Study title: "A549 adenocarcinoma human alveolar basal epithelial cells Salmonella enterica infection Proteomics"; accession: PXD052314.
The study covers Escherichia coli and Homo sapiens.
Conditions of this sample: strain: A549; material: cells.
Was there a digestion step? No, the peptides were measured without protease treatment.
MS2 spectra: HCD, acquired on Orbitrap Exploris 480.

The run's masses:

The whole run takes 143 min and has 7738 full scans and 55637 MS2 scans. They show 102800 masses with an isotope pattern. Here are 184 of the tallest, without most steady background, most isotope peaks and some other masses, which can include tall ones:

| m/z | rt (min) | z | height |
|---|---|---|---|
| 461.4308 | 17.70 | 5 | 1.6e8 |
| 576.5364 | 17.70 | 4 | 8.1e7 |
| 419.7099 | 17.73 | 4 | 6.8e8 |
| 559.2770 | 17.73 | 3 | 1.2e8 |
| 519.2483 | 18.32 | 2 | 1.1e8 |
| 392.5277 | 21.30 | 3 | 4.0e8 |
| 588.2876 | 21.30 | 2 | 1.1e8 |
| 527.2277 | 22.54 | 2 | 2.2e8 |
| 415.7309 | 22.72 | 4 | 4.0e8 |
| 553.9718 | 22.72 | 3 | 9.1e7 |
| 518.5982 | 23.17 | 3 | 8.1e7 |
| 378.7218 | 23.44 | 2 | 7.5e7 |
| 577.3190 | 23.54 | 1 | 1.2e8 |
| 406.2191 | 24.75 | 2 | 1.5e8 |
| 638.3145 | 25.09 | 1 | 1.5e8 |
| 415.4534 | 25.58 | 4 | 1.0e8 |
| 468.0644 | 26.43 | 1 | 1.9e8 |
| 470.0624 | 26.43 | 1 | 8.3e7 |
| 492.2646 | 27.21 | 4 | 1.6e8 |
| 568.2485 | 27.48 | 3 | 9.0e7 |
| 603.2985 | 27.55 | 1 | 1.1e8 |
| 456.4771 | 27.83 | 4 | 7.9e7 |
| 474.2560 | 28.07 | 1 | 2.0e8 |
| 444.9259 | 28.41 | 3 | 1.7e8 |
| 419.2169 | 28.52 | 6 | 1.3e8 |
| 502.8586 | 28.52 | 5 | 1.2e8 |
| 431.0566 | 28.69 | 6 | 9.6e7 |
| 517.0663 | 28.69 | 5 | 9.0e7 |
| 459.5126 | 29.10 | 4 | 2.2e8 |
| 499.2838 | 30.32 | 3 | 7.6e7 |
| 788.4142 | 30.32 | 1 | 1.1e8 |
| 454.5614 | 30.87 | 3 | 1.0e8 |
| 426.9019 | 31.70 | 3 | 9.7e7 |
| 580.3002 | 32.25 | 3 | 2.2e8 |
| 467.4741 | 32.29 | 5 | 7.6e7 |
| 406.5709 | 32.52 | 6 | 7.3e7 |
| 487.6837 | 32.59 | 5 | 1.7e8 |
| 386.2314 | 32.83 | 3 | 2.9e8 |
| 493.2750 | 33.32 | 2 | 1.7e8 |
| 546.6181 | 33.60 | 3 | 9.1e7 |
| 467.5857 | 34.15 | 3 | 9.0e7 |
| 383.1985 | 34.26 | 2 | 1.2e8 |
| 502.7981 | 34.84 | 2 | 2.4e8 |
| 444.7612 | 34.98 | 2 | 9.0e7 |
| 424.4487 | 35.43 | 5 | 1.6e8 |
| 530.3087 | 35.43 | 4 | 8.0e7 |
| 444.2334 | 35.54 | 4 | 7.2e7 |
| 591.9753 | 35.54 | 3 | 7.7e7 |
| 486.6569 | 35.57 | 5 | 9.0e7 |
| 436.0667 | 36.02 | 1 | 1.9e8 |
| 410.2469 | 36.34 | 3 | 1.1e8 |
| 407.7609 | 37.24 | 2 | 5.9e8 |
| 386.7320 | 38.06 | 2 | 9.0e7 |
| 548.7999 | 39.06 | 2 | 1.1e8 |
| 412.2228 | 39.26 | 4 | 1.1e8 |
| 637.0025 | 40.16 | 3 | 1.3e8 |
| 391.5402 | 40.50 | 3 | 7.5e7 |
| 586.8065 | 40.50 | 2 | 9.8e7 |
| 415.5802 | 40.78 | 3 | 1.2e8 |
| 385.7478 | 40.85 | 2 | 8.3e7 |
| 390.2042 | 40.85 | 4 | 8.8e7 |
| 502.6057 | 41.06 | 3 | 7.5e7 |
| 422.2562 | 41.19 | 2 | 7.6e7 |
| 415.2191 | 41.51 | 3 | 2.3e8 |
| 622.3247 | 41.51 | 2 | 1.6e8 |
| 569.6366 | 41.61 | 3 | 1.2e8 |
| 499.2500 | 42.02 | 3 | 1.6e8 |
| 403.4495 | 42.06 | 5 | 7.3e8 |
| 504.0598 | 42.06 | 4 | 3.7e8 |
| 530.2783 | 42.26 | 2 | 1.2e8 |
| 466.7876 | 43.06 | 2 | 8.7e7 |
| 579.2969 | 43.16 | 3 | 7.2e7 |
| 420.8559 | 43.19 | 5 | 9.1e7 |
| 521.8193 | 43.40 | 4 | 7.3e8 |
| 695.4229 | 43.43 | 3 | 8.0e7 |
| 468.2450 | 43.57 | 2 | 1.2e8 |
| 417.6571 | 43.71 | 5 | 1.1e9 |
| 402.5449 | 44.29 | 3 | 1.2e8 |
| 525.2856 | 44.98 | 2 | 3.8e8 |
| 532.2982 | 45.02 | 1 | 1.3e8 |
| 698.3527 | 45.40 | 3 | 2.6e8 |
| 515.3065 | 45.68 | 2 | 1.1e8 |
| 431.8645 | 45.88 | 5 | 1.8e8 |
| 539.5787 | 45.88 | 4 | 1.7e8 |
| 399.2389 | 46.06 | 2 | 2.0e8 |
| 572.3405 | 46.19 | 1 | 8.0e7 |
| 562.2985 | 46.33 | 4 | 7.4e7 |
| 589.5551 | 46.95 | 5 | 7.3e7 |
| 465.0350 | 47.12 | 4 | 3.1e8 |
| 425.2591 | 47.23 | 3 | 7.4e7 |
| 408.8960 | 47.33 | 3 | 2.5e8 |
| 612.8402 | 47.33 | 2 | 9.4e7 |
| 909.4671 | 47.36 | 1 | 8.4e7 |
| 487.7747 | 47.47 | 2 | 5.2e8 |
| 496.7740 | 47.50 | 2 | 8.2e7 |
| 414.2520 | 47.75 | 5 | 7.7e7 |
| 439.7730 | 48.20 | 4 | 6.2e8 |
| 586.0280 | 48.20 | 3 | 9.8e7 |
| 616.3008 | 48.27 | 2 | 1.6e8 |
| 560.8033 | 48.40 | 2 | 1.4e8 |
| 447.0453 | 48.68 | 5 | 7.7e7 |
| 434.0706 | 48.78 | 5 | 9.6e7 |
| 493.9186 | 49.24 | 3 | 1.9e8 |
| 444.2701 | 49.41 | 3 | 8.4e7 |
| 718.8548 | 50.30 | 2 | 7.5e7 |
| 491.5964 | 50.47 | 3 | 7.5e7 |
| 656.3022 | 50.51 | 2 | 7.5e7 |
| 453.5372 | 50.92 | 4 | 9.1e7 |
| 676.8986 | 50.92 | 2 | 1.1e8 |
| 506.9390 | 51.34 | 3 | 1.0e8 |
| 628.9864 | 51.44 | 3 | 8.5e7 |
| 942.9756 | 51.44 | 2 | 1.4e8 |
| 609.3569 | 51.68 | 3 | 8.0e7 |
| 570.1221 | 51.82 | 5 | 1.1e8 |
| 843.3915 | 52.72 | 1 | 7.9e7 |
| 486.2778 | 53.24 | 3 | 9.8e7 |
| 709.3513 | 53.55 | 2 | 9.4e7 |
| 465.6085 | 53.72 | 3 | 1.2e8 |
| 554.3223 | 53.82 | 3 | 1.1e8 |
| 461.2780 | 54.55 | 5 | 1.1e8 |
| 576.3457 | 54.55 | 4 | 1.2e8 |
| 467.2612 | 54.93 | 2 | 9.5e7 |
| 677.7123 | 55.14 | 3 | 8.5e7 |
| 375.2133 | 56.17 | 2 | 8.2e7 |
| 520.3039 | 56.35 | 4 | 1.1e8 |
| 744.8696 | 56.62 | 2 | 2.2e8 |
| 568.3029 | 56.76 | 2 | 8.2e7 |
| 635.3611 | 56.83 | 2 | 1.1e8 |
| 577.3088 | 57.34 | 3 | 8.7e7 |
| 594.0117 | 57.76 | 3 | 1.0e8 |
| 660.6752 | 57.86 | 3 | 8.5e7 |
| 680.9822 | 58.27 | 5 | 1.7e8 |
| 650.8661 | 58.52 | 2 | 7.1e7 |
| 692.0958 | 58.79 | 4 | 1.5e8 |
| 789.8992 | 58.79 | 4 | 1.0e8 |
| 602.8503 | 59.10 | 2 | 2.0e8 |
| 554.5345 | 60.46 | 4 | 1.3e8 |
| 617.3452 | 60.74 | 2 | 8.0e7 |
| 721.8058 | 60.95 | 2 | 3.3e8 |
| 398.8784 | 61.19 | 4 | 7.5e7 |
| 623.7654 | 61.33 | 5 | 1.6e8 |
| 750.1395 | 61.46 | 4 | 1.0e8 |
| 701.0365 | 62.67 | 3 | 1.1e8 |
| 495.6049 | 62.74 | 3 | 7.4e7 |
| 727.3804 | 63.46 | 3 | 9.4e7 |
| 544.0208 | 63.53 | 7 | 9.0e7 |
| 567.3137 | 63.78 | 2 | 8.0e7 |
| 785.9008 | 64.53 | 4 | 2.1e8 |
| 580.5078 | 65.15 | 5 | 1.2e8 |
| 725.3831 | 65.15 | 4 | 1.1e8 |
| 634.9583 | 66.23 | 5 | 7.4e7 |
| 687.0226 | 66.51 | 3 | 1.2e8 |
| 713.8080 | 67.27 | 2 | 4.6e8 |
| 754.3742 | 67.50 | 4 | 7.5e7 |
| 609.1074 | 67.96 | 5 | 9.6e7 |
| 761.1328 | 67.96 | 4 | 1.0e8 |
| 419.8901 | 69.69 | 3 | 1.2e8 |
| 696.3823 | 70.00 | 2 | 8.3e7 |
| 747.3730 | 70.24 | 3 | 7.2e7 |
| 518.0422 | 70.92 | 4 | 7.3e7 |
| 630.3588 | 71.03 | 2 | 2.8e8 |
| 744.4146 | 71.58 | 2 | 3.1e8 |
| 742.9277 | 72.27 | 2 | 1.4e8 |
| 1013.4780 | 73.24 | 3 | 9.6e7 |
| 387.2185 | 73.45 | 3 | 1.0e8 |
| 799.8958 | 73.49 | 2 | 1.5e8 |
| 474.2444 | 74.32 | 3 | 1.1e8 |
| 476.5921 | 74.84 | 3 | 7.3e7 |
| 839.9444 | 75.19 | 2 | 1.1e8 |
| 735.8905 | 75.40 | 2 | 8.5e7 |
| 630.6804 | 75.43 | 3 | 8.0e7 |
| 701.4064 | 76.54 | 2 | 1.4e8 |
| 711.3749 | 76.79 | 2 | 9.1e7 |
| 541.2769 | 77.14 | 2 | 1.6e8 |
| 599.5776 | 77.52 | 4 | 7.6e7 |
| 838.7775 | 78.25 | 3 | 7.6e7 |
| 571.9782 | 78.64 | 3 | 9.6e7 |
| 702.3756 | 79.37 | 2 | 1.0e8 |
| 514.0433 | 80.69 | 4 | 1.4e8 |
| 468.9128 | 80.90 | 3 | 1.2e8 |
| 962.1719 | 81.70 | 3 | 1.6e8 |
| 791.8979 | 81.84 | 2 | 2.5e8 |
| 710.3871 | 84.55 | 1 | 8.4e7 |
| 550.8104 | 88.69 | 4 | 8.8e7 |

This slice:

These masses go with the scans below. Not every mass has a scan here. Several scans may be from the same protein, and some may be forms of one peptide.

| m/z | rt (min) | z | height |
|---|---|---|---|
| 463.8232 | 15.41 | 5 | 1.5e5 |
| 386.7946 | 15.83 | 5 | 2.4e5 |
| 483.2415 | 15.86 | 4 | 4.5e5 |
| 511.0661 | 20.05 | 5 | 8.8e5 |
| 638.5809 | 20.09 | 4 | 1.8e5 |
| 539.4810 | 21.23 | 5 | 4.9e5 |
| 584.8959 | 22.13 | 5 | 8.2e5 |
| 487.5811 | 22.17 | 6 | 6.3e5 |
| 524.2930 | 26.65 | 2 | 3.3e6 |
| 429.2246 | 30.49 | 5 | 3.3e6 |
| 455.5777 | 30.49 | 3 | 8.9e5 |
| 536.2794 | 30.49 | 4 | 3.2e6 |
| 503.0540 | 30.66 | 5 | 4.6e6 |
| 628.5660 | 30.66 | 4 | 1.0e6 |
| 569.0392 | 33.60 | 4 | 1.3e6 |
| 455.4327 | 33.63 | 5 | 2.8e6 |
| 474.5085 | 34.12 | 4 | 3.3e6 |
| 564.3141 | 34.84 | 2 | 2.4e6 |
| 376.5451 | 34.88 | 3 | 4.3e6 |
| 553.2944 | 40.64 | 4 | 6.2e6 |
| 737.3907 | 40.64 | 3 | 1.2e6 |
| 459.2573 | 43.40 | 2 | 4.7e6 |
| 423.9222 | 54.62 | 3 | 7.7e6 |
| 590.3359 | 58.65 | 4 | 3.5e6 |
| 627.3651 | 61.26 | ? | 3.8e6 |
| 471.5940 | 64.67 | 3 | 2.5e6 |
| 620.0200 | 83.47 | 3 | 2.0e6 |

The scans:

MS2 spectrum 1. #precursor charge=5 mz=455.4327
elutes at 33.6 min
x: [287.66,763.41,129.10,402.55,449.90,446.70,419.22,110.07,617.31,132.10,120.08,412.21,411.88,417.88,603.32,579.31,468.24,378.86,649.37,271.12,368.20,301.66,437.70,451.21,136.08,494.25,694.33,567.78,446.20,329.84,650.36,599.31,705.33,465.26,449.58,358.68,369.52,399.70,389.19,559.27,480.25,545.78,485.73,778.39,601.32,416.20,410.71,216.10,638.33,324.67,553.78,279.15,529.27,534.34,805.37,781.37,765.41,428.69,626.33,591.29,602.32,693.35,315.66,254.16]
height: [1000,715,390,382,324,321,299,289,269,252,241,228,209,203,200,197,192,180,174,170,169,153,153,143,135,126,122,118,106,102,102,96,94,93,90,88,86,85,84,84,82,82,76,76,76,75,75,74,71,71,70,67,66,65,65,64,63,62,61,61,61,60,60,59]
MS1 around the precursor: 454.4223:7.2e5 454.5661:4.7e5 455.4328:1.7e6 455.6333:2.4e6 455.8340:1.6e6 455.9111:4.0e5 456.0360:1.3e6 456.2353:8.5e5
Identified fragments:
132.10 → y1 +L
534.34 → y4 +RFV
649.37 → y5 +D
763.41 → y6 +N
451.21 → b3 +MRY
579.31 → b4 +K
271.12 → b2-17
324.67 → b5-18(2+)
389.19 → b6-17(2+)
446.70 → b7-17(2+)
368.20 → int(PRN)
465.26 → int(PRNP)
602.32 → int(PRNPH)
110.07 → H immonium
120.08 → F immonium
136.08 → Y immonium
Putative peptide: MRYKSQDPRNPHNDRFVL 0.90
Protein: Transketolase (TKT, P29401)

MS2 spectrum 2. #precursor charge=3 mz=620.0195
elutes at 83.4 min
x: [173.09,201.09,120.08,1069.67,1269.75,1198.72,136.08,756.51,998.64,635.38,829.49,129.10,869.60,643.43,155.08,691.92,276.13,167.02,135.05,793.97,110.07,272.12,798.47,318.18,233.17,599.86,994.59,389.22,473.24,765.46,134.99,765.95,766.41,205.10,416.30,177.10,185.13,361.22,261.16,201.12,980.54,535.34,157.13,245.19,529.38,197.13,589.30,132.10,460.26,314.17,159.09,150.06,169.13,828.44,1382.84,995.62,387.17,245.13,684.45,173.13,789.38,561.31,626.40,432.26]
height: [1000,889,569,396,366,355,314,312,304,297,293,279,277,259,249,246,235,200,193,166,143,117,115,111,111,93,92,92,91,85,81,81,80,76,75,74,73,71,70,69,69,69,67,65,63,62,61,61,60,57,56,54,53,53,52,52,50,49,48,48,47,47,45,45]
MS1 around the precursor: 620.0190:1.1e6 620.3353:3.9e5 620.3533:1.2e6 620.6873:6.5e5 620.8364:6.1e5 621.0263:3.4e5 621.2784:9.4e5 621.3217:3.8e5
Identified fragments:
132.10 → y1 +I
416.30 → y3 +RK
529.38 → y4 +L
643.43 → y5 +N
756.51 → y6 +L
869.60 → y7 +L
998.64 → y8 +E
1069.67 → y9 +A
535.34 → y9(2+)
1198.72 → y10 +E
599.86 → y10(2+)
1269.75 → y11 +A
635.38 → y11(2+)
1382.84 → y12 +L
691.92 → y12(2+)
765.46 → y13(2+) +F
793.97 → y14(2+) +G
829.49 → y15(2+) +A
201.09 → b2 +AE
272.12 → b3 +A
589.30 → b6 +GFL
789.38 → b8 +AE
626.40 → y5-17
173.09 → a2
157.13 → int(LA-28)
177.10 → int(GF-28)
185.13 → int(LA)
205.10 → int(GF)
233.17 → int(FL-28)
261.16 → int(FL)
276.13 → int(AGF)
314.17 → int(LAE)
318.18 → int(GFL)
389.22 → int(AGFL)
120.08 → F immonium
Putative peptide: AEAGFLAEAELLNLRKI 0.99
Protein: Transketolase (TKT, P29401)

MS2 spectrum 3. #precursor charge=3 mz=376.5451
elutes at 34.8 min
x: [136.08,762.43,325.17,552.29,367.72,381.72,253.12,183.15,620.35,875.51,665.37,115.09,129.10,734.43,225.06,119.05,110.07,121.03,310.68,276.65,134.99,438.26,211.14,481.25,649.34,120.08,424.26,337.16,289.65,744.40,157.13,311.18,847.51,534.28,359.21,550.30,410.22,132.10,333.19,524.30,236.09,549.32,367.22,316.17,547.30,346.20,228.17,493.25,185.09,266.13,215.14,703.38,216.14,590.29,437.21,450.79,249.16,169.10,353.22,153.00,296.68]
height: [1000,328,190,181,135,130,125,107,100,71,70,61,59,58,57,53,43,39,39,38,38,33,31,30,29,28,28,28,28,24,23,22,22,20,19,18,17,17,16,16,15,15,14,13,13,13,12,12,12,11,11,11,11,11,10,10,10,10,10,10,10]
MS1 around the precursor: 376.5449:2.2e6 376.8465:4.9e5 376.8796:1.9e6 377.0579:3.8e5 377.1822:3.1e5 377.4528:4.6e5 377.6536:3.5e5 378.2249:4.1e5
Identified fragments:
253.12 → y2 +YA
410.22 → b4
481.25 → b5 +A
552.29 → b6 +A
276.65 → b6(2+)
649.34 → b7 +P
325.17 → b7(2+)
762.43 → b8 +I
381.72 → b8(2+)
875.51 → b9 +L
438.26 → b9(2+)
534.28 → b6-18
316.17 → b7-18(2+)
524.30 → a6
734.43 → a8
847.51 → a9
169.10 → int(AP)
183.15 → int(PI-28)
211.14 → int(PI)
266.13 → int(GHA)
337.16 → int(GHAA)
353.22 → int(AAPI)
110.07 → H immonium
136.08 → Y immonium
Putative peptide: SKGHAAPILYA 0.99
Protein: Transketolase (TKT, P29401)

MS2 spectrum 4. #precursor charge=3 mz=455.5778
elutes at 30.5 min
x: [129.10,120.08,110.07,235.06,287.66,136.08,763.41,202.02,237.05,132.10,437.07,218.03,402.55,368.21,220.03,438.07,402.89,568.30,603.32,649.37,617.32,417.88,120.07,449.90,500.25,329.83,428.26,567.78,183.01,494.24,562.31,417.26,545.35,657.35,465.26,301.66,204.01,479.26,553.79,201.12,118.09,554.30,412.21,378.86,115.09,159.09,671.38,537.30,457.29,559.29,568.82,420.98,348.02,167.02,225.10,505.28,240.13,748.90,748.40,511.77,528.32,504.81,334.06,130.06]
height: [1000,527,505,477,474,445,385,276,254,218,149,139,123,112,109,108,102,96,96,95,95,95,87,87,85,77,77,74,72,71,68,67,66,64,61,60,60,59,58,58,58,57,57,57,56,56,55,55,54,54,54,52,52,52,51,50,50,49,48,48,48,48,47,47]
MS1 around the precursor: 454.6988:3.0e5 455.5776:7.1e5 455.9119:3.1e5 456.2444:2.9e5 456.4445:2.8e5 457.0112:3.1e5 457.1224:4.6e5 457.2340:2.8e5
Relative to scan 1, this peptide measures about 908.42 Da lighter. The peaks in common include that scan's y1, y5 and y6.
Identified fragments:
132.10 → y1 +L
649.37 → y5
763.41 → y6 +N
368.21 → b3 +PRN
465.26 → b4 +P
301.66 → b5(2+) +H
567.78 → b9(2+)
617.32 → b10(2+) +V
449.90 → precursor-17(3+)
110.07 → H immonium
120.08 → F immonium
Putative peptide: PRNPHNDRFVL 0.99
Protein: Transketolase (TKT, P29401)

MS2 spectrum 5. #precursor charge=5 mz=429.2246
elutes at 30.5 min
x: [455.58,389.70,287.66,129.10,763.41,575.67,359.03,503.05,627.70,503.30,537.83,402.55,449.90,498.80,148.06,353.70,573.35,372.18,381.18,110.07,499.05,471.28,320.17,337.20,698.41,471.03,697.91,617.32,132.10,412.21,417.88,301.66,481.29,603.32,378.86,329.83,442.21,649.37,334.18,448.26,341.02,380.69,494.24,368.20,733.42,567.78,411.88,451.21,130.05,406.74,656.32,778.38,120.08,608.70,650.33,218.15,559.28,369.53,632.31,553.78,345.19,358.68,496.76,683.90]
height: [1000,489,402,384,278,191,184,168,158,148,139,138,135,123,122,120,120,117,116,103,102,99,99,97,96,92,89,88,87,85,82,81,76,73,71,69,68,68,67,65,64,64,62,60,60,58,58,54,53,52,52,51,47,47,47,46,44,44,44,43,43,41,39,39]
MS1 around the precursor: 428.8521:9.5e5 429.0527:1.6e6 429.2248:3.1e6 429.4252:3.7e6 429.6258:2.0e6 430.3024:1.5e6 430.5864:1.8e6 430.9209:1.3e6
Relative to scan 1, the neutral mass is about 131.04 Da lighter. Recurring here: scan 1's y1, y5 and y6. Shifted by that mass: that scan's b3 to 320.17 (b2 here), b4 to 448.26 (b3 here).
Identified fragments:
132.10 → y1 +L
649.37 → y5
763.41 → y6 +N
455.58 → y11(3+)
320.17 → b2 +RY
448.26 → b3 +K
778.38 → b6 +SQD
389.70 → b6(2+)
380.69 → b6-18(2+)
381.18 → b6-17(2+)
368.20 → int(PRN)
110.07 → H immonium
120.08 → F immonium
Putative peptide: RYKSQDPRNPHNDRFVL 0.90
Protein: Transketolase (TKT, P29401)

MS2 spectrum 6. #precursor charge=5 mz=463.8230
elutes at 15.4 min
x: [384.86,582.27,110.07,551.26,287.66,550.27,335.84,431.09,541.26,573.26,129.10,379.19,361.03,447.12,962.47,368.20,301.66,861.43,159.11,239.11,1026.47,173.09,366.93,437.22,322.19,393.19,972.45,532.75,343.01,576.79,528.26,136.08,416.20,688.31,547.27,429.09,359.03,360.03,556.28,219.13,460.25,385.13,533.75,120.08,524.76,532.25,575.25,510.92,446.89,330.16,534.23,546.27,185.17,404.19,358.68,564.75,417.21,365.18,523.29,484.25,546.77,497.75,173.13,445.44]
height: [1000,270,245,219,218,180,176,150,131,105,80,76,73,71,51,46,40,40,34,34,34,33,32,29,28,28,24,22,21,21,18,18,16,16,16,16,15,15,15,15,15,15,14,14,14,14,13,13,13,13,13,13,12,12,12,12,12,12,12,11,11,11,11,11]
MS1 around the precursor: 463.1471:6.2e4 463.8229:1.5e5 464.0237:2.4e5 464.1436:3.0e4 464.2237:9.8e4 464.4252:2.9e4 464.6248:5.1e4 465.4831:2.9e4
Identified fragments:
322.19 → y2 +RF
437.22 → y3 +D
551.26 → y4 +N
688.31 → y5 +H
393.19 → y6(2+) +P
528.26 → y8(2+) +RN
576.79 → y9(2+) +P
384.86 → y9(3+)
239.11 → b2 +HT
417.21 → b6(2+)
524.76 → b8(2+) +SQ
582.27 → b9(2+) +D
510.92 → b12(3+) +PRN
534.23 → y4-17
573.26 → b9-18(2+)
368.20 → int(PRN)
110.07 → H immonium
120.08 → F immonium
136.08 → Y immonium
Putative peptide: HTM[+15.9949]RYKSQDPRNPHNDRF 0.99
Protein: Transketolase (TKT, P29401)

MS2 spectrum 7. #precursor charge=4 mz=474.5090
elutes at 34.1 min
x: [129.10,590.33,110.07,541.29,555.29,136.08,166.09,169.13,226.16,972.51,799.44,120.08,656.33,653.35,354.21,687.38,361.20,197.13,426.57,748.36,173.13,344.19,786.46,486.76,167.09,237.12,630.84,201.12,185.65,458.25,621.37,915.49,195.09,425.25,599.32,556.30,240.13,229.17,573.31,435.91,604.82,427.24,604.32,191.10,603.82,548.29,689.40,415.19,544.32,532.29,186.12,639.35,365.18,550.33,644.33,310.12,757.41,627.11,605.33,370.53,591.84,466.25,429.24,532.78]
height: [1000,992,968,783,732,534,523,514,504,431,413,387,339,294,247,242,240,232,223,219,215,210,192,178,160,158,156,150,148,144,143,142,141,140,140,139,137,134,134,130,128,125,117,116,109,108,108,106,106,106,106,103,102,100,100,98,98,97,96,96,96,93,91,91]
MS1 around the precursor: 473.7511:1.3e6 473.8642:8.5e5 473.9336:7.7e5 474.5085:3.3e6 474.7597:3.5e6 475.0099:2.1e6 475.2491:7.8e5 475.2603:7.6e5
Identified fragments:
166.09 → y1 +F
237.12 → y2 +A
365.18 → y3 +Q
590.33 → y5 +PK
689.40 → y6 +V
786.46 → y7 +P
548.29 → y10(2+) +DGH
604.82 → y11(2+) +L
687.38 → b6
344.19 → b6(2+)
915.49 → b8 +LD
458.25 → b8(2+)
972.51 → b9 +G
486.76 → b9(2+)
555.29 → b10(2+) +H
370.53 → b10(3+)
603.82 → b11(2+) +P
653.35 → b12(2+) +V
435.91 → b12(3+)
573.31 → y5-17
757.41 → b14-17(2+)
167.09 → int(GH-28)
169.13 → int(PV-28)
173.13 → int(IS-28)
195.09 → int(GH)
197.13 → int(PV)
201.12 → int(IS)
226.16 → int(PK)
310.12 → int(DGH)
354.21 → int(PKQ)
425.25 → int(PKQA)
621.37 → int(PVPKQA)
110.07 → H immonium
120.08 → F immonium
604.32 → b11(2+) 13C
Putative peptide: RKISSDLDGHPVPKQAF 0.99
Protein: Transketolase (TKT, P29401)

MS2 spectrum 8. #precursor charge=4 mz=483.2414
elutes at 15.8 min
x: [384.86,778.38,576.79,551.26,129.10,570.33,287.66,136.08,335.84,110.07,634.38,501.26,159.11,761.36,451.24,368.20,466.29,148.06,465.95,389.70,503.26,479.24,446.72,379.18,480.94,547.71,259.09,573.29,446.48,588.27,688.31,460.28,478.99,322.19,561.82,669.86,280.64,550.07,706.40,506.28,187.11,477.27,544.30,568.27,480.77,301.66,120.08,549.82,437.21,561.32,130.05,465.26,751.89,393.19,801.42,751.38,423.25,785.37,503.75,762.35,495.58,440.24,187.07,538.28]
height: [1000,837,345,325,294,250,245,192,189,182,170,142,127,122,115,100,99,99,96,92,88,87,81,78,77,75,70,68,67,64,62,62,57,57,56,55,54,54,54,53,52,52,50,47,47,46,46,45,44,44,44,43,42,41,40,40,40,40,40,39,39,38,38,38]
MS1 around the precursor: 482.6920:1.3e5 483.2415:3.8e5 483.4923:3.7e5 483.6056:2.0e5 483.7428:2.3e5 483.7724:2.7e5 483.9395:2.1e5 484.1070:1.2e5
Against scan 5, the neutral mass is about 212.15 Da lighter. Recurring here: scan 5's b6 and b6(2+). Moved by the same mass, divided by the ion's charge: that scan's y5 to 437.21 (y3 here), y6 to 551.26 (y4 here), y11(3+) to 384.86 (y9(3+) here).
Identified fragments:
322.19 → y2 +RF
437.21 → y3 +D
551.26 → y4 +N
688.31 → y5 +H
785.37 → y6 +P
393.19 → y6(2+)
576.79 → y9(2+) +PRN
384.86 → y9(3+)
778.38 → b6
389.70 → b6(2+)
573.29 → b9(2+) +PRN
568.27 → y9-17(2+)
761.36 → b6-17
478.99 → precursor-17(4+)
368.20 → int(PRN)
465.26 → int(PRNP)
110.07 → H immonium
120.08 → F immonium
136.08 → Y immonium
479.24 → precursor-17(4+) 13C
Putative peptide: RYKSQDPRNPHNDRF 0.90
Protein: Transketolase (TKT, P29401)

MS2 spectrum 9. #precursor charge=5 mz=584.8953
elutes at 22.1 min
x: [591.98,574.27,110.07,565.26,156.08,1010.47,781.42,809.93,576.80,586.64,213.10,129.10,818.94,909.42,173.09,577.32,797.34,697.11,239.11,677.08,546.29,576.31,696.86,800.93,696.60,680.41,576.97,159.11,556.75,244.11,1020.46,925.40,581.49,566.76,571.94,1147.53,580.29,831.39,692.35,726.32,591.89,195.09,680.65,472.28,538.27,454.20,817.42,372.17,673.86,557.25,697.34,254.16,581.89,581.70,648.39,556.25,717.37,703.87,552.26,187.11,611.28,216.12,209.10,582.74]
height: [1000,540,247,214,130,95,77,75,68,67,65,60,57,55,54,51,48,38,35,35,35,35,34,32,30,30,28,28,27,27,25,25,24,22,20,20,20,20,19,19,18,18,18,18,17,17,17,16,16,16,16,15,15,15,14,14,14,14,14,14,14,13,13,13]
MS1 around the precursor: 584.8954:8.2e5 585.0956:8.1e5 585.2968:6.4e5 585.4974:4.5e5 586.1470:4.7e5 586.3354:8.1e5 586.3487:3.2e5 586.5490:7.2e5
Identified fragments:
156.08 → y1 +H
213.10 → y2 +G
472.28 → y8(2+)
703.87 → y12(2+)
591.98 → y15(3+) +PRN
239.11 → b2 +HT
817.42 → b6
1147.53 → b9 +SQD
574.27 → b9(2+)
195.09 → y2-18
565.26 → b9-18(2+)
581.49 → precursor-17(5+)
254.16 → int(PR)
552.26 → int(TMRY)
110.07 → H immonium
Putative peptide: HTMRYKSQDPRNPHNDRFVLSKGH 0.90
Protein: Transketolase (TKT, P29401)

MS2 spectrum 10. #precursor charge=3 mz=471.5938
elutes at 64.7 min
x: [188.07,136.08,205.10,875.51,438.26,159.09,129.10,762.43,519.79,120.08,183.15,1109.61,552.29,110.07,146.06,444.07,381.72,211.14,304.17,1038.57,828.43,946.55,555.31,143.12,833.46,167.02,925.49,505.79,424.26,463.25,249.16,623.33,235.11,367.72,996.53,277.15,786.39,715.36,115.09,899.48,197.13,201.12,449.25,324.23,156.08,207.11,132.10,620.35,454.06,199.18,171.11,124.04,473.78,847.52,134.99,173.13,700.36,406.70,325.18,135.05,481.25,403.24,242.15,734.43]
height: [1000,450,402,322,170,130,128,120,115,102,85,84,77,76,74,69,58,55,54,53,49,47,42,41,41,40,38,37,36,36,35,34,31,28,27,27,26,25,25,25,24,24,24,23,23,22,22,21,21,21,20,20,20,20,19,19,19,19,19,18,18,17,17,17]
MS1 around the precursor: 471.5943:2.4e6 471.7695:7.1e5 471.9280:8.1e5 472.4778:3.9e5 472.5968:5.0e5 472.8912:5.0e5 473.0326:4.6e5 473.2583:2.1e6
Compared with scan 3, the neutral mass is about 285.15 Da heavier. The peaks in common include scan 3's b5, b6, b7(2+), b8, b8(2+), b9 and b9(2+).
Identified fragments:
205.10 → y1 +W
304.17 → y2 +V
481.25 → b5
552.29 → b6 +A
325.18 → b7(2+) +P
762.43 → b8 +I
381.72 → b8(2+)
875.51 → b9 +L
438.26 → b9(2+)
1038.57 → b10 +Y
519.79 → b10(2+)
1109.61 → b11 +A
555.31 → b11(2+)
734.43 → a8
143.12 → int(AV-28)
171.11 → int(AV)
183.15 → int(PI-28)
207.11 → int(YA-28)
211.14 → int(PI)
235.11 → int(YA)
249.16 → int(LY-28)
277.15 → int(LY)
324.23 → int(PIL)
110.07 → H immonium
136.08 → Y immonium
159.09 → W immonium
Putative peptide: SKGHAAPILYAVW 0.99
Protein: Transketolase (TKT, P29401)

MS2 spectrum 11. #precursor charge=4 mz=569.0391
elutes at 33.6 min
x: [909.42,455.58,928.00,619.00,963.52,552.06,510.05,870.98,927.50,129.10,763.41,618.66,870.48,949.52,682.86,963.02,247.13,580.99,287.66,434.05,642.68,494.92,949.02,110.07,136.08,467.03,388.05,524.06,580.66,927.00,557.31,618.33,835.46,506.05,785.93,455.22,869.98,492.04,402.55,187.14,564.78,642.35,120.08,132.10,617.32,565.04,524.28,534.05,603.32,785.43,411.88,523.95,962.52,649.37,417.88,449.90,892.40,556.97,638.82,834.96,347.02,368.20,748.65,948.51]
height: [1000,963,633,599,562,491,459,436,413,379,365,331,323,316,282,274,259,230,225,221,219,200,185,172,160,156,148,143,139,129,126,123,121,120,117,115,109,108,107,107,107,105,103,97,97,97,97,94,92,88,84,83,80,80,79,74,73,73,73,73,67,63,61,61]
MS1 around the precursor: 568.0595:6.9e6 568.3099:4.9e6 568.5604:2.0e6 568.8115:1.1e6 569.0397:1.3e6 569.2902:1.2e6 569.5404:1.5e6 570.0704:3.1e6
Same neutral mass as scan 1, at another charge and at about the same time. Shared peaks include scan 1's y1, y5 and y6.
Identified fragments:
132.10 → y1 +L
649.37 → y5
763.41 → y6 +N
682.86 → y11(2+)
455.58 → y11(3+)
909.42 → b7
455.22 → b7(2+)
638.82 → b10(2+) +PRN
892.40 → b7-17
564.78 → precursor-17(4+)
368.20 → int(PRN)
110.07 → H immonium
120.08 → F immonium
136.08 → Y immonium
565.04 → precursor-17(4+) 13C
Putative peptide: MRYKSQDPRNPHNDRFVL 0.90
Protein: Transketolase (TKT, P29401)

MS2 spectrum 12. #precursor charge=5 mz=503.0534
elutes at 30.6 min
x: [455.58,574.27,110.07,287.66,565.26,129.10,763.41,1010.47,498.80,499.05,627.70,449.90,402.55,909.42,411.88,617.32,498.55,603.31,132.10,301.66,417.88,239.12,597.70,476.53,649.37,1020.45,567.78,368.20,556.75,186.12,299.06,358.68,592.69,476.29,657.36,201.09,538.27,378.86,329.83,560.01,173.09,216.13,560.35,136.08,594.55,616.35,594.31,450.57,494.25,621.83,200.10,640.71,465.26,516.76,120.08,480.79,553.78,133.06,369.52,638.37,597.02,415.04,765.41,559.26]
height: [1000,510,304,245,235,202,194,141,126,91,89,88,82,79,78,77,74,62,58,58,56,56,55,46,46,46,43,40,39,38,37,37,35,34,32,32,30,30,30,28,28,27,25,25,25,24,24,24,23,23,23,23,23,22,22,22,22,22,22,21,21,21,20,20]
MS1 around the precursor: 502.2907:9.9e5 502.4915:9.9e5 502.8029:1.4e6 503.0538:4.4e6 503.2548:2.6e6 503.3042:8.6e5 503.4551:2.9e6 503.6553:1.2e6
Relative to scan 11, the neutral mass is about 238.10 Da heavier. Shared peaks include scan 11's y1, y5, y6 and y11(3+). Moved by the same mass, divided by the ion's charge: scan 11's b7(2+) to 574.27 (b9(2+) here).
Identified fragments:
132.10 → y1 +L
649.37 → y5
763.41 → y6 +N
455.58 → y11(3+)
239.12 → b2 +HT
516.76 → b8(2+)
574.27 → b9(2+) +D
565.26 → b9-18(2+)
216.13 → int(KS)
368.20 → int(PRN)
465.26 → int(PRNP)
110.07 → H immonium
120.08 → F immonium
136.08 → Y immonium
Putative peptide: HTMRYKSQDPRNPHNDRFVL 0.90
Protein: Transketolase (TKT, P29401)

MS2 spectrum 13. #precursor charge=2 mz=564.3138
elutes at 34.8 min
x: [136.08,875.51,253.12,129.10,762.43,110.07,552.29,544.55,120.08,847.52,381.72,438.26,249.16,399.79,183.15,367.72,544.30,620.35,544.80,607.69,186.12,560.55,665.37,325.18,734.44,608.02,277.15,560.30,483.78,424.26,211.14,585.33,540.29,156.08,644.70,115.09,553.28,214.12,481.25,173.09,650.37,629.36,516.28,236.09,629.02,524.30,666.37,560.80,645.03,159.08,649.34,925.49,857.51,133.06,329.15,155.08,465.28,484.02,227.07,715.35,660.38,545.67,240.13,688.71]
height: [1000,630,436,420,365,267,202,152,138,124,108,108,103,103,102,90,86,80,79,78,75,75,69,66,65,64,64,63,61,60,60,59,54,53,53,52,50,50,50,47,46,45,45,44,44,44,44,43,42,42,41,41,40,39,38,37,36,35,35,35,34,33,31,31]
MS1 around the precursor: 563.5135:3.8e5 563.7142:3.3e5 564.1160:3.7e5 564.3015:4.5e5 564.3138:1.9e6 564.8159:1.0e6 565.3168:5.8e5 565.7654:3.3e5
The same neutral mass as scan 3, in a different charge state and at about the same time. Recurring here: scan 3's b6, b7, b7(2+), b8, b8(2+), b9, b9(2+) and y2.
Identified fragments:
253.12 → y2 +YA
481.25 → b5
552.29 → b6 +A
649.34 → b7 +P
325.18 → b7(2+)
762.43 → b8 +I
381.72 → b8(2+)
875.51 → b9 +L
438.26 → b9(2+)
857.51 → b9-18
524.30 → a6
734.44 → a8
847.52 → a9
183.15 → int(PI-28)
186.12 → int(KG)
211.14 → int(PI)
240.13 → int(AAP)
249.16 → int(LY-28)
277.15 → int(LY)
110.07 → H immonium
136.08 → Y immonium
Putative peptide: SKGHAAPILYA 0.98
Protein: Transketolase (TKT, P29401)

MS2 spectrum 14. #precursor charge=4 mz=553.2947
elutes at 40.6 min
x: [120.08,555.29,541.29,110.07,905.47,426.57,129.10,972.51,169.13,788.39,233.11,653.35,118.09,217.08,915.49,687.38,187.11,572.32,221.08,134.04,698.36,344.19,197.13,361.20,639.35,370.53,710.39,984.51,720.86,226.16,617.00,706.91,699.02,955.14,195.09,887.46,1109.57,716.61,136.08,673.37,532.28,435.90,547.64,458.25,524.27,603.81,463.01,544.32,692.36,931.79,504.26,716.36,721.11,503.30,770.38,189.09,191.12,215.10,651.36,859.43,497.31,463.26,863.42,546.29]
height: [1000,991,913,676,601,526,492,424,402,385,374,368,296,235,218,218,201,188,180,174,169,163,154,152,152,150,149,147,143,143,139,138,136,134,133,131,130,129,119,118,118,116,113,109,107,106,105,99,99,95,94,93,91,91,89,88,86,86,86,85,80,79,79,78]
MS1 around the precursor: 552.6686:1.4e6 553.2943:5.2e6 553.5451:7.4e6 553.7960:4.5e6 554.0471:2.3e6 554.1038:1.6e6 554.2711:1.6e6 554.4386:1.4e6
Against scan 7, this peptide measures about 315.14 Da heavier. The peaks in common include scan 7's b8, b8(2+), b9, b10(2+), b10(3+), b11(2+), b12(2+) and b12(3+). Moved by the same mass: scan 7's y5 to 905.47 (y8 here).
Identified fragments:
118.09 → y1 +V
233.11 → y2 +D
905.47 → y8
863.42 → y16(2+)
687.38 → b6
344.19 → b6(2+)
915.49 → b8 +LD
458.25 → b8(2+)
972.51 → b9 +G
1109.57 → b10 +H
555.29 → b10(2+)
370.53 → b10(3+)
603.81 → b11(2+) +P
653.35 → b12(2+) +V
435.90 → b12(3+)
698.36 → b19(3+)
215.10 → y2-18
887.46 → y8-18
546.29 → b10-18(2+)
169.13 → int(PV-28)
189.09 → int(TD-28)
195.09 → int(GH)
197.13 → int(PV)
217.08 → int(TD)
226.16 → int(PK)
572.32 → int(PKQAF)
673.37 → int(PKQAFT)
110.07 → H immonium
120.08 → F immonium
Putative peptide: RKISSDLDGHPVPKQAFTDV 0.90
Protein: Transketolase (TKT, P29401)

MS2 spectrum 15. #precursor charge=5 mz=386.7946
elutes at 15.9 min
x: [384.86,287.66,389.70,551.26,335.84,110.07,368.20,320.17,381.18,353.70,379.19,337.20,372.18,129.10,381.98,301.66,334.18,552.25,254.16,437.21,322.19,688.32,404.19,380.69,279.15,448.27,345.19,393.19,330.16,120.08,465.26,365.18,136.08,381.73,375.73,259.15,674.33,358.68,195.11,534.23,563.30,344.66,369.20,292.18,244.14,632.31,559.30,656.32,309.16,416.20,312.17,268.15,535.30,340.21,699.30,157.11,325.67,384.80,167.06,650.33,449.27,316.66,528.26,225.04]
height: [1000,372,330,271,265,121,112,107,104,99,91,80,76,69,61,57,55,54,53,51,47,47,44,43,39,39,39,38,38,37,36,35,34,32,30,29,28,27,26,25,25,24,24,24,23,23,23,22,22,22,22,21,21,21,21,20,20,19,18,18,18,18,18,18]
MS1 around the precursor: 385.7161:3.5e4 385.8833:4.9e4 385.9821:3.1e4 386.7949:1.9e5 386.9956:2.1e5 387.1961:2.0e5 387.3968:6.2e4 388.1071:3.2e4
The same neutral mass as scan 8, at another charge and at about the same time. Recurring here: scan 8's b6(2+), y2, y3, y4, y5, y6(2+) and y9(3+).
Identified fragments:
322.19 → y2 +RF
437.21 → y3 +D
551.26 → y4 +N
688.32 → y5 +H
344.66 → y5(2+)
393.19 → y6(2+) +P
528.26 → y8(2+) +RN
384.86 → y9(3+) +P
320.17 → b2 +RY
448.27 → b3 +K
535.30 → b4 +S
268.15 → b4(2+)
389.70 → b6(2+) +QD
534.23 → y4-17
259.15 → b4-18(2+)
380.69 → b6-18(2+)
381.18 → b6-17(2+)
292.18 → a2
254.16 → int(PR)
368.20 → int(PRN)
465.26 → int(PRNP)
110.07 → H immonium
120.08 → F immonium
136.08 → Y immonium
Putative peptide: RYKSQDPRNPHNDRF 0.98
Protein: Transketolase (TKT, P29401)

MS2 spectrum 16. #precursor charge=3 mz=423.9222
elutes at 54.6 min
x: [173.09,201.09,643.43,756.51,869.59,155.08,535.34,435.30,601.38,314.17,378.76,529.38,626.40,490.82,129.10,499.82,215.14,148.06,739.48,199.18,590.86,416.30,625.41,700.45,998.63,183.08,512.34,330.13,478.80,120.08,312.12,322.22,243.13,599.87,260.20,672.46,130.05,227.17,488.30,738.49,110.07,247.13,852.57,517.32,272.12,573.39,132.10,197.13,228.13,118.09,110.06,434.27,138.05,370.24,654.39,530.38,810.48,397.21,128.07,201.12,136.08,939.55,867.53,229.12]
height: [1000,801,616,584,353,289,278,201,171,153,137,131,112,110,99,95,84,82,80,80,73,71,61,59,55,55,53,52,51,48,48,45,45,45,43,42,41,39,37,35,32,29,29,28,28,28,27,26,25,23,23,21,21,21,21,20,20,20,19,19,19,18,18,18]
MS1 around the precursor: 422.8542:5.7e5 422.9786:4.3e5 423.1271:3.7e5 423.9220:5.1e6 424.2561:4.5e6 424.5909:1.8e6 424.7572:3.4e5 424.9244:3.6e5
Against scan 2, this peptide measures about 588.29 Da lighter. Recurring here: scan 2's y3, y4, y5, y6, y7, y8, y9(2+) and y10(2+). Moved by the same mass, divided by the ion's charge: that scan's y14(2+) to 499.82 (y8(2+) here).
Identified fragments:
132.10 → y1 +I
260.20 → y2 +K
416.30 → y3 +R
529.38 → y4 +L
643.43 → y5 +N
322.22 → y5(2+)
756.51 → y6 +L
378.76 → y6(2+)
869.59 → y7 +L
435.30 → y7(2+)
998.63 → y8 +E
499.82 → y8(2+)
535.34 → y9(2+) +A
599.87 → y10(2+) +E
201.09 → b2 +AE
272.12 → b3 +A
626.40 → y5-17
739.48 → y6-17
370.24 → y6-17(2+)
852.57 → y7-17
490.82 → y8-18(2+)
590.86 → y10-18(2+)
183.08 → b2-18
173.09 → a2
199.18 → int(LL-28)
215.14 → int(EL-28)
227.17 → int(LL)
228.13 → int(LN)
243.13 → int(EL)
312.12 → int(EAE-18)
314.17 → int(AEL)
330.13 → int(EAE)
Putative peptide: AEAELLNLRKI 0.99
Protein: Transketolase (TKT, P29401)

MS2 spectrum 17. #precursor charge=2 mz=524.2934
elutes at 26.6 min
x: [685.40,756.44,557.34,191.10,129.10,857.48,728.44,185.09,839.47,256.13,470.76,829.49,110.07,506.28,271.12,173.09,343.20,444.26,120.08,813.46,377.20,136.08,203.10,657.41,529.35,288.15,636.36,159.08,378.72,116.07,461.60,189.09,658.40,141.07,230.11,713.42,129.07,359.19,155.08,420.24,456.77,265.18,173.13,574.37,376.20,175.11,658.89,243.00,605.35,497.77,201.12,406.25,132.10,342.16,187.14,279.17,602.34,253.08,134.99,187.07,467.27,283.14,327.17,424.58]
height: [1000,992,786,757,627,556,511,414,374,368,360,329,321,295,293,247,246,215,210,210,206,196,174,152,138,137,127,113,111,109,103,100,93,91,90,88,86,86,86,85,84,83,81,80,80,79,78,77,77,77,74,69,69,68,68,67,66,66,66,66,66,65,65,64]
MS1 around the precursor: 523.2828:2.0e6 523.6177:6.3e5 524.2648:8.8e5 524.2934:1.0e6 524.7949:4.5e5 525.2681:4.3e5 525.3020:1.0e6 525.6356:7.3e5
Identified fragments:
191.10 → y2 +TA
444.26 → b4
557.34 → b5 +I
279.17 → b5(2+)
685.40 → b6 +Q
343.20 → b6(2+)
756.44 → b7 +A
378.72 → b7(2+)
857.48 → b8 +T
173.09 → y2-18
839.47 → b8-18
420.24 → b8-18(2+)
470.76 → b9-18(2+)
529.35 → a5
657.41 → a6
728.44 → a7
829.49 → a8
173.13 → int(IS-28)
175.11 → int(TT-28)
185.09 → int(TT-18)
201.12 → int(IS)
203.10 → int(TT)
Putative peptide: RISSIQATTA 0.95
Protein: Transketolase (TKT, P29401)

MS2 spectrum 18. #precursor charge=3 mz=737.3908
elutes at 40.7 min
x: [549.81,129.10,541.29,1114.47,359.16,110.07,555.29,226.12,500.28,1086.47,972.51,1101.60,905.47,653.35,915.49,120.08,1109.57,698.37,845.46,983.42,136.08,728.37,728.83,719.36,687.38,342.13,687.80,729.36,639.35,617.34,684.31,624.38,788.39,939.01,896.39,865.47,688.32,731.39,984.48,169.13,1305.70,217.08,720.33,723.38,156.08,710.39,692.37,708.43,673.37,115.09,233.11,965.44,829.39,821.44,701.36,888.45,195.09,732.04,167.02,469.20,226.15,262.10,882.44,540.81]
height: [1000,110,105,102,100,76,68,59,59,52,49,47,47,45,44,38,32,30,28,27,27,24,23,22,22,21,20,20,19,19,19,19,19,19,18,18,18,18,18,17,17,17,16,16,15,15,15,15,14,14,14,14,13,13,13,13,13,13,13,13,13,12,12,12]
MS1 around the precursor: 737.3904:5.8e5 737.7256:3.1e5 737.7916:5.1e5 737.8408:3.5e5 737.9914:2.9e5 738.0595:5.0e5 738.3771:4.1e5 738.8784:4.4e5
The same neutral mass as scan 14, at another charge and at about the same time. Recurring here: scan 14's b6, b8, b9, b10, b10(2+), b12(2+), y2 and y8.
Identified fragments:
233.11 → y2 +DV
905.47 → y8
1101.60 → y10 +PV
687.38 → b6
915.49 → b8 +LD
972.51 → b9 +G
1109.57 → b10 +H
555.29 → b10(2+)
1305.70 → b12 +PV
653.35 → b12(2+)
865.47 → b16(2+)
939.01 → b17(2+) +F
888.45 → y8-17
821.44 → b15-17(2+)
731.39 → precursor-18(3+)
673.37 → int(PKQAFT)
110.07 → H immonium
120.08 → F immonium
Putative peptide: RKISSDLDGHPVPKQAFTDV 0.90
Protein: Transketolase (TKT, P29401)

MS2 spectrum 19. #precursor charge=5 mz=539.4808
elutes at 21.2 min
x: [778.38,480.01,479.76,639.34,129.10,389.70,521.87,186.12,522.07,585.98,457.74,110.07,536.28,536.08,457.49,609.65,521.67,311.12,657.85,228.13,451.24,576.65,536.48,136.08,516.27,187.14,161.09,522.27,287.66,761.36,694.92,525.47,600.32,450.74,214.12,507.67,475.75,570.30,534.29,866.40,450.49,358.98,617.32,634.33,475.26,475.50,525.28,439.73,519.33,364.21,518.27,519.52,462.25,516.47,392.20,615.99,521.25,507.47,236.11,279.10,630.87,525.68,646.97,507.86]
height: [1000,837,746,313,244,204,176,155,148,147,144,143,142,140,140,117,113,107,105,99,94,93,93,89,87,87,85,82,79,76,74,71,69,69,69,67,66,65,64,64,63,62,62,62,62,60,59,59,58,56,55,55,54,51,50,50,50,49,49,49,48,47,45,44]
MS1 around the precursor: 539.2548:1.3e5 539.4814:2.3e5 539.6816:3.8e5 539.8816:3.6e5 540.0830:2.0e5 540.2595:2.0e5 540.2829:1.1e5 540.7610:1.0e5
Against scan 5, the neutral mass is about 551.28 Da heavier. Shared peaks include that scan's b6 and b6(2+). Moved by the same mass, divided by the ion's charge: scan 5's y11(3+) to 639.34 (y17(3+) here).
Identified fragments:
161.09 → y2 +AA
570.30 → y6
657.85 → y12(2+)
639.34 → y17(3+)
778.38 → b6
389.70 → b6(2+)
516.27 → b8(2+) +PR
518.27 → b4-17
761.36 → b6-17
536.08 → precursor-17(5+)
110.07 → H immonium
136.08 → Y immonium
536.28 → precursor-17(5+) 13C
536.48 → precursor-17(5+) 13C2
Putative peptide: RYKSQDPRNPHNDRFVLSKGHAA 0.60; alternatively another sequence or form 0.40
Protein: Transketolase (TKT, P29401), if the peptide is right

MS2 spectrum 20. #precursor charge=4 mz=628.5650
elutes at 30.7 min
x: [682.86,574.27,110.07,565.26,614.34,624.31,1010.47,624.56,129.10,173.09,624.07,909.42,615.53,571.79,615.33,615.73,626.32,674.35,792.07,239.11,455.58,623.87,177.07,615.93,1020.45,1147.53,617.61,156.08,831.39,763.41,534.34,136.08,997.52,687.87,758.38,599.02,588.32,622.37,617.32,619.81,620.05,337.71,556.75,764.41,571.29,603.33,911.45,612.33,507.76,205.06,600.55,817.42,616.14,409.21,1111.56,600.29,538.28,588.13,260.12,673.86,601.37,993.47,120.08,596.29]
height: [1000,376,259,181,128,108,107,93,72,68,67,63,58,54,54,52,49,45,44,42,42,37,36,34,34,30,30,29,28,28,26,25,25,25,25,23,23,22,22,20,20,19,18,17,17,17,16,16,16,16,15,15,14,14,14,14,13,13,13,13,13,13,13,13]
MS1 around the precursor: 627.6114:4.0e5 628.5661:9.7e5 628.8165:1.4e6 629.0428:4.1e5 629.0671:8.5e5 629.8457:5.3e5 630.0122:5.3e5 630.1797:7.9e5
Same neutral mass as scan 12, in a different charge state and at about the same time. Recurring here: that scan's b2, b9(2+), y6 and y11(3+).
Identified fragments:
534.34 → y4
763.41 → y6 +ND
997.52 → y8 +PH
1111.56 → y9 +N
682.86 → y11(2+) +PR
455.58 → y11(3+)
758.38 → y18(3+)
792.07 → y19(3+) +T
239.11 → b2 +HT
817.42 → b6
409.21 → b6(2+)
1147.53 → b9 +SQD
574.27 → b9(2+)
673.86 → y11-18(2+)
674.35 → y11-17(2+)
507.76 → b8-18(2+)
565.26 → b9-18(2+)
624.07 → precursor-18(4+)
624.31 → precursor-17(4+)
110.07 → H immonium
120.08 → F immonium
136.08 → Y immonium
624.56 → precursor-17(4+) 13C
Putative peptide: HTMRYKSQDPRNPHNDRFVL 0.90
Protein: Transketolase (TKT, P29401)

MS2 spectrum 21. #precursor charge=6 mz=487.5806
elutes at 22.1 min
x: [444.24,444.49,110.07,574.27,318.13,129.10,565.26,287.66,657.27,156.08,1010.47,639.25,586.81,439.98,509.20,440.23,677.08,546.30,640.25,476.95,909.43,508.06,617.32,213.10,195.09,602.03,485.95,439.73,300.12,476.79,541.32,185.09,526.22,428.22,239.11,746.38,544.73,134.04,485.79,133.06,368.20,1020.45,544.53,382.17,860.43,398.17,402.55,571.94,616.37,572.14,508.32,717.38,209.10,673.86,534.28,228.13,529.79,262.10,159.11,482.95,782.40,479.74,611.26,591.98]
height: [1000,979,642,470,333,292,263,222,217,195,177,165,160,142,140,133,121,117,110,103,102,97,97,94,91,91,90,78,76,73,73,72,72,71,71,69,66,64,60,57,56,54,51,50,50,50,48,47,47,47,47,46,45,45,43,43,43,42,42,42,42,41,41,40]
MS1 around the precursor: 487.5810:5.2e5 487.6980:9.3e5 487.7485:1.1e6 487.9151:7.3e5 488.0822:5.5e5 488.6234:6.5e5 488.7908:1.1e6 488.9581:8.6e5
The same neutral mass as scan 9, at another charge and at about the same time. Recurring here: that scan's b2, b9(2+), y1, y2 and y15(3+).
Identified fragments:
156.08 → y1 +H
213.10 → y2 +G
428.22 → y4 +SK
529.79 → y9(2+)
586.81 → y10(2+) +N
591.98 → y15(3+)
239.11 → b2 +HT
574.27 → b9(2+)
195.09 → y2-18
565.26 → b9-18(2+)
368.20 → int(PRN)
110.07 → H immonium
Putative peptide: HTMRYKSQDPRNPHNDRFVLSKGH 0.90
Protein: Transketolase (TKT, P29401)

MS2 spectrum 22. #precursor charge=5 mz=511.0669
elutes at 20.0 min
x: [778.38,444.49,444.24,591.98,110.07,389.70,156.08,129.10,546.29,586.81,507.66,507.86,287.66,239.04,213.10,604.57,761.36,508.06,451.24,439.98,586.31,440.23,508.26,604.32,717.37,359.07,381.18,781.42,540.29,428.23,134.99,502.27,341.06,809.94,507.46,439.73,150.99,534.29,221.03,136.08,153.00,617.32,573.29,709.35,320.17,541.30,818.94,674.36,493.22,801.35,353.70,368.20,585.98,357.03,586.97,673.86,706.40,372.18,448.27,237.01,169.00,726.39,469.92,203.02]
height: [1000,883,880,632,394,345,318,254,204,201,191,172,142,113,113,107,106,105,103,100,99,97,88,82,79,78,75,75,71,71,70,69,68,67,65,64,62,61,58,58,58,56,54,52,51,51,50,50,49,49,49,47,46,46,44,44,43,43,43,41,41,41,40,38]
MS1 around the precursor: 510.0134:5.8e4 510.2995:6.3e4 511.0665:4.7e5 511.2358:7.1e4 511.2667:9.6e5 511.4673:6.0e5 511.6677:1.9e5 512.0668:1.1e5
Relative to scan 21, this peptide measures about 369.14 Da lighter. Recurring here: that scan's y1, y2, y4, y10(2+) and y15(3+). Moved by the same mass, divided by the ion's charge: that scan's b9(2+) to 389.70 (b6(2+) here).
Identified fragments:
156.08 → y1 +H
213.10 → y2 +G
428.23 → y4 +SK
541.30 → y5 +L
586.81 → y10(2+)
591.98 → y15(3+)
320.17 → b2 +RY
448.27 → b3 +K
778.38 → b6 +SQD
389.70 → b6(2+)
573.29 → b9(2+) +PRN
761.36 → b6-17
381.18 → b6-17(2+)
507.66 → precursor-17(5+)
368.20 → int(PRN)
110.07 → H immonium
136.08 → Y immonium
507.86 → precursor-17(5+) 13C
508.06 → precursor-17(5+) 13C2
508.26 → precursor-17(5+) 13C3
Putative peptide: RYKSQDPRNPHNDRFVLSKGH 0.90
Protein: Transketolase (TKT, P29401)

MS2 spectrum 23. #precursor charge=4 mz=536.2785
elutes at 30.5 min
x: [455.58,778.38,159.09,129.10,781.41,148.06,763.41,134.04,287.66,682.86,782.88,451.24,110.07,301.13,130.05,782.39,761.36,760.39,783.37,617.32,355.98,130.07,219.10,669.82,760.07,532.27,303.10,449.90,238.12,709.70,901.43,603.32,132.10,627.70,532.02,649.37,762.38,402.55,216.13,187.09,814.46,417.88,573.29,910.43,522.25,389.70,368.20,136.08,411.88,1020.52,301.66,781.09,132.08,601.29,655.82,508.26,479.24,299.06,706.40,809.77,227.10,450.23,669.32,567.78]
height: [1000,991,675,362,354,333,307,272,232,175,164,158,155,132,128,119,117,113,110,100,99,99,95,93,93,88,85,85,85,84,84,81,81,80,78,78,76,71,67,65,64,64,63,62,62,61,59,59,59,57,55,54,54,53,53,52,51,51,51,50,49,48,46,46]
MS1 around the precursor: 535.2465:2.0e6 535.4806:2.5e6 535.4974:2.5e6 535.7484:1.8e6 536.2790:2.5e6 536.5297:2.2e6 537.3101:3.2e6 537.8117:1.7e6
Same neutral mass as scan 5, at another charge and at about the same time. Recurring here: scan 5's b6, b6(2+), y1, y5, y6 and y11(3+).
Identified fragments:
132.10 → y1 +L
649.37 → y5
763.41 → y6 +N
682.86 → y11(2+)
455.58 → y11(3+)
778.38 → b6
389.70 → b6(2+)
573.29 → b9(2+) +PRN
761.36 → b6-17
532.02 → precursor-17(4+)
368.20 → int(PRN)
110.07 → H immonium
136.08 → Y immonium
532.27 → precursor-17(4+) 13C
Putative peptide: RYKSQDPRNPHNDRFVL 0.90
Protein: Transketolase (TKT, P29401)

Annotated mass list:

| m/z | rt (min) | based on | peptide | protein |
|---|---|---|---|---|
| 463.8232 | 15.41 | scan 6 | HTM[+15.9949]RYKSQDPRNPHNDRF | TKT |
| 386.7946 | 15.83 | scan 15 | RYKSQDPRNPHNDRF | TKT |
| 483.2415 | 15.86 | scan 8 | RYKSQDPRNPHNDRF | TKT |
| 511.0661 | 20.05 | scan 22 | RYKSQDPRNPHNDRFVLSKGH | TKT |
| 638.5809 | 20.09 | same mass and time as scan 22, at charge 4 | RYKSQDPRNPHNDRFVLSKGH | TKT |
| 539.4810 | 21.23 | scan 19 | RYKSQDPRNPHNDRFVLSKGHAA (uncertain) | TKT, if the peptide is right |
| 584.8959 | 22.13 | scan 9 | HTMRYKSQDPRNPHNDRFVLSKGH | TKT |
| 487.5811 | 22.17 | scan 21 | HTMRYKSQDPRNPHNDRFVLSKGH | TKT |
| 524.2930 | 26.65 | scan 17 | RISSIQATTA | TKT |
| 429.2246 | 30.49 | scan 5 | RYKSQDPRNPHNDRFVL | TKT |
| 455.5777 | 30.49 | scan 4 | PRNPHNDRFVL | TKT |
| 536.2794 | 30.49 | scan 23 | RYKSQDPRNPHNDRFVL | TKT |
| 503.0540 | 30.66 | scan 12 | HTMRYKSQDPRNPHNDRFVL | TKT |
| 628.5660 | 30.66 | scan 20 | HTMRYKSQDPRNPHNDRFVL | TKT |
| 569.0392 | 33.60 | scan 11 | MRYKSQDPRNPHNDRFVL | TKT |
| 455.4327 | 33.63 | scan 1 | MRYKSQDPRNPHNDRFVL | TKT |
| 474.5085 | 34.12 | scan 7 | RKISSDLDGHPVPKQAF | TKT |
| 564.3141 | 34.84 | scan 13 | SKGHAAPILYA | TKT |
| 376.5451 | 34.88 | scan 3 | SKGHAAPILYA | TKT |
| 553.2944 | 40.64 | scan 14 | RKISSDLDGHPVPKQAFTDV | TKT |
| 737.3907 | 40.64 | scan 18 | RKISSDLDGHPVPKQAFTDV | TKT |
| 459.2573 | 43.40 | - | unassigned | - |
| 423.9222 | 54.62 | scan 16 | AEAELLNLRKI | TKT |
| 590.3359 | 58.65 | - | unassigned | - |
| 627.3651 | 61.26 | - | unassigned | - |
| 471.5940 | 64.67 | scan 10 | SKGHAAPILYAVW | TKT |
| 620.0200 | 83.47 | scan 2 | AEAGFLAEAELLNLRKI | TKT |

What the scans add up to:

- Scans 1, 2, 3, 4, 5, 6, 7, 8, 9, 10, 11, 12, 13, 14, 15, 16, 17, 18, 20, 21, 22 and 23: 15 peptides of Transketolase (TKT, P29401). These scans cover residues 23-32 and 54-120 of its 623 residues. Scan 19 may belong here too.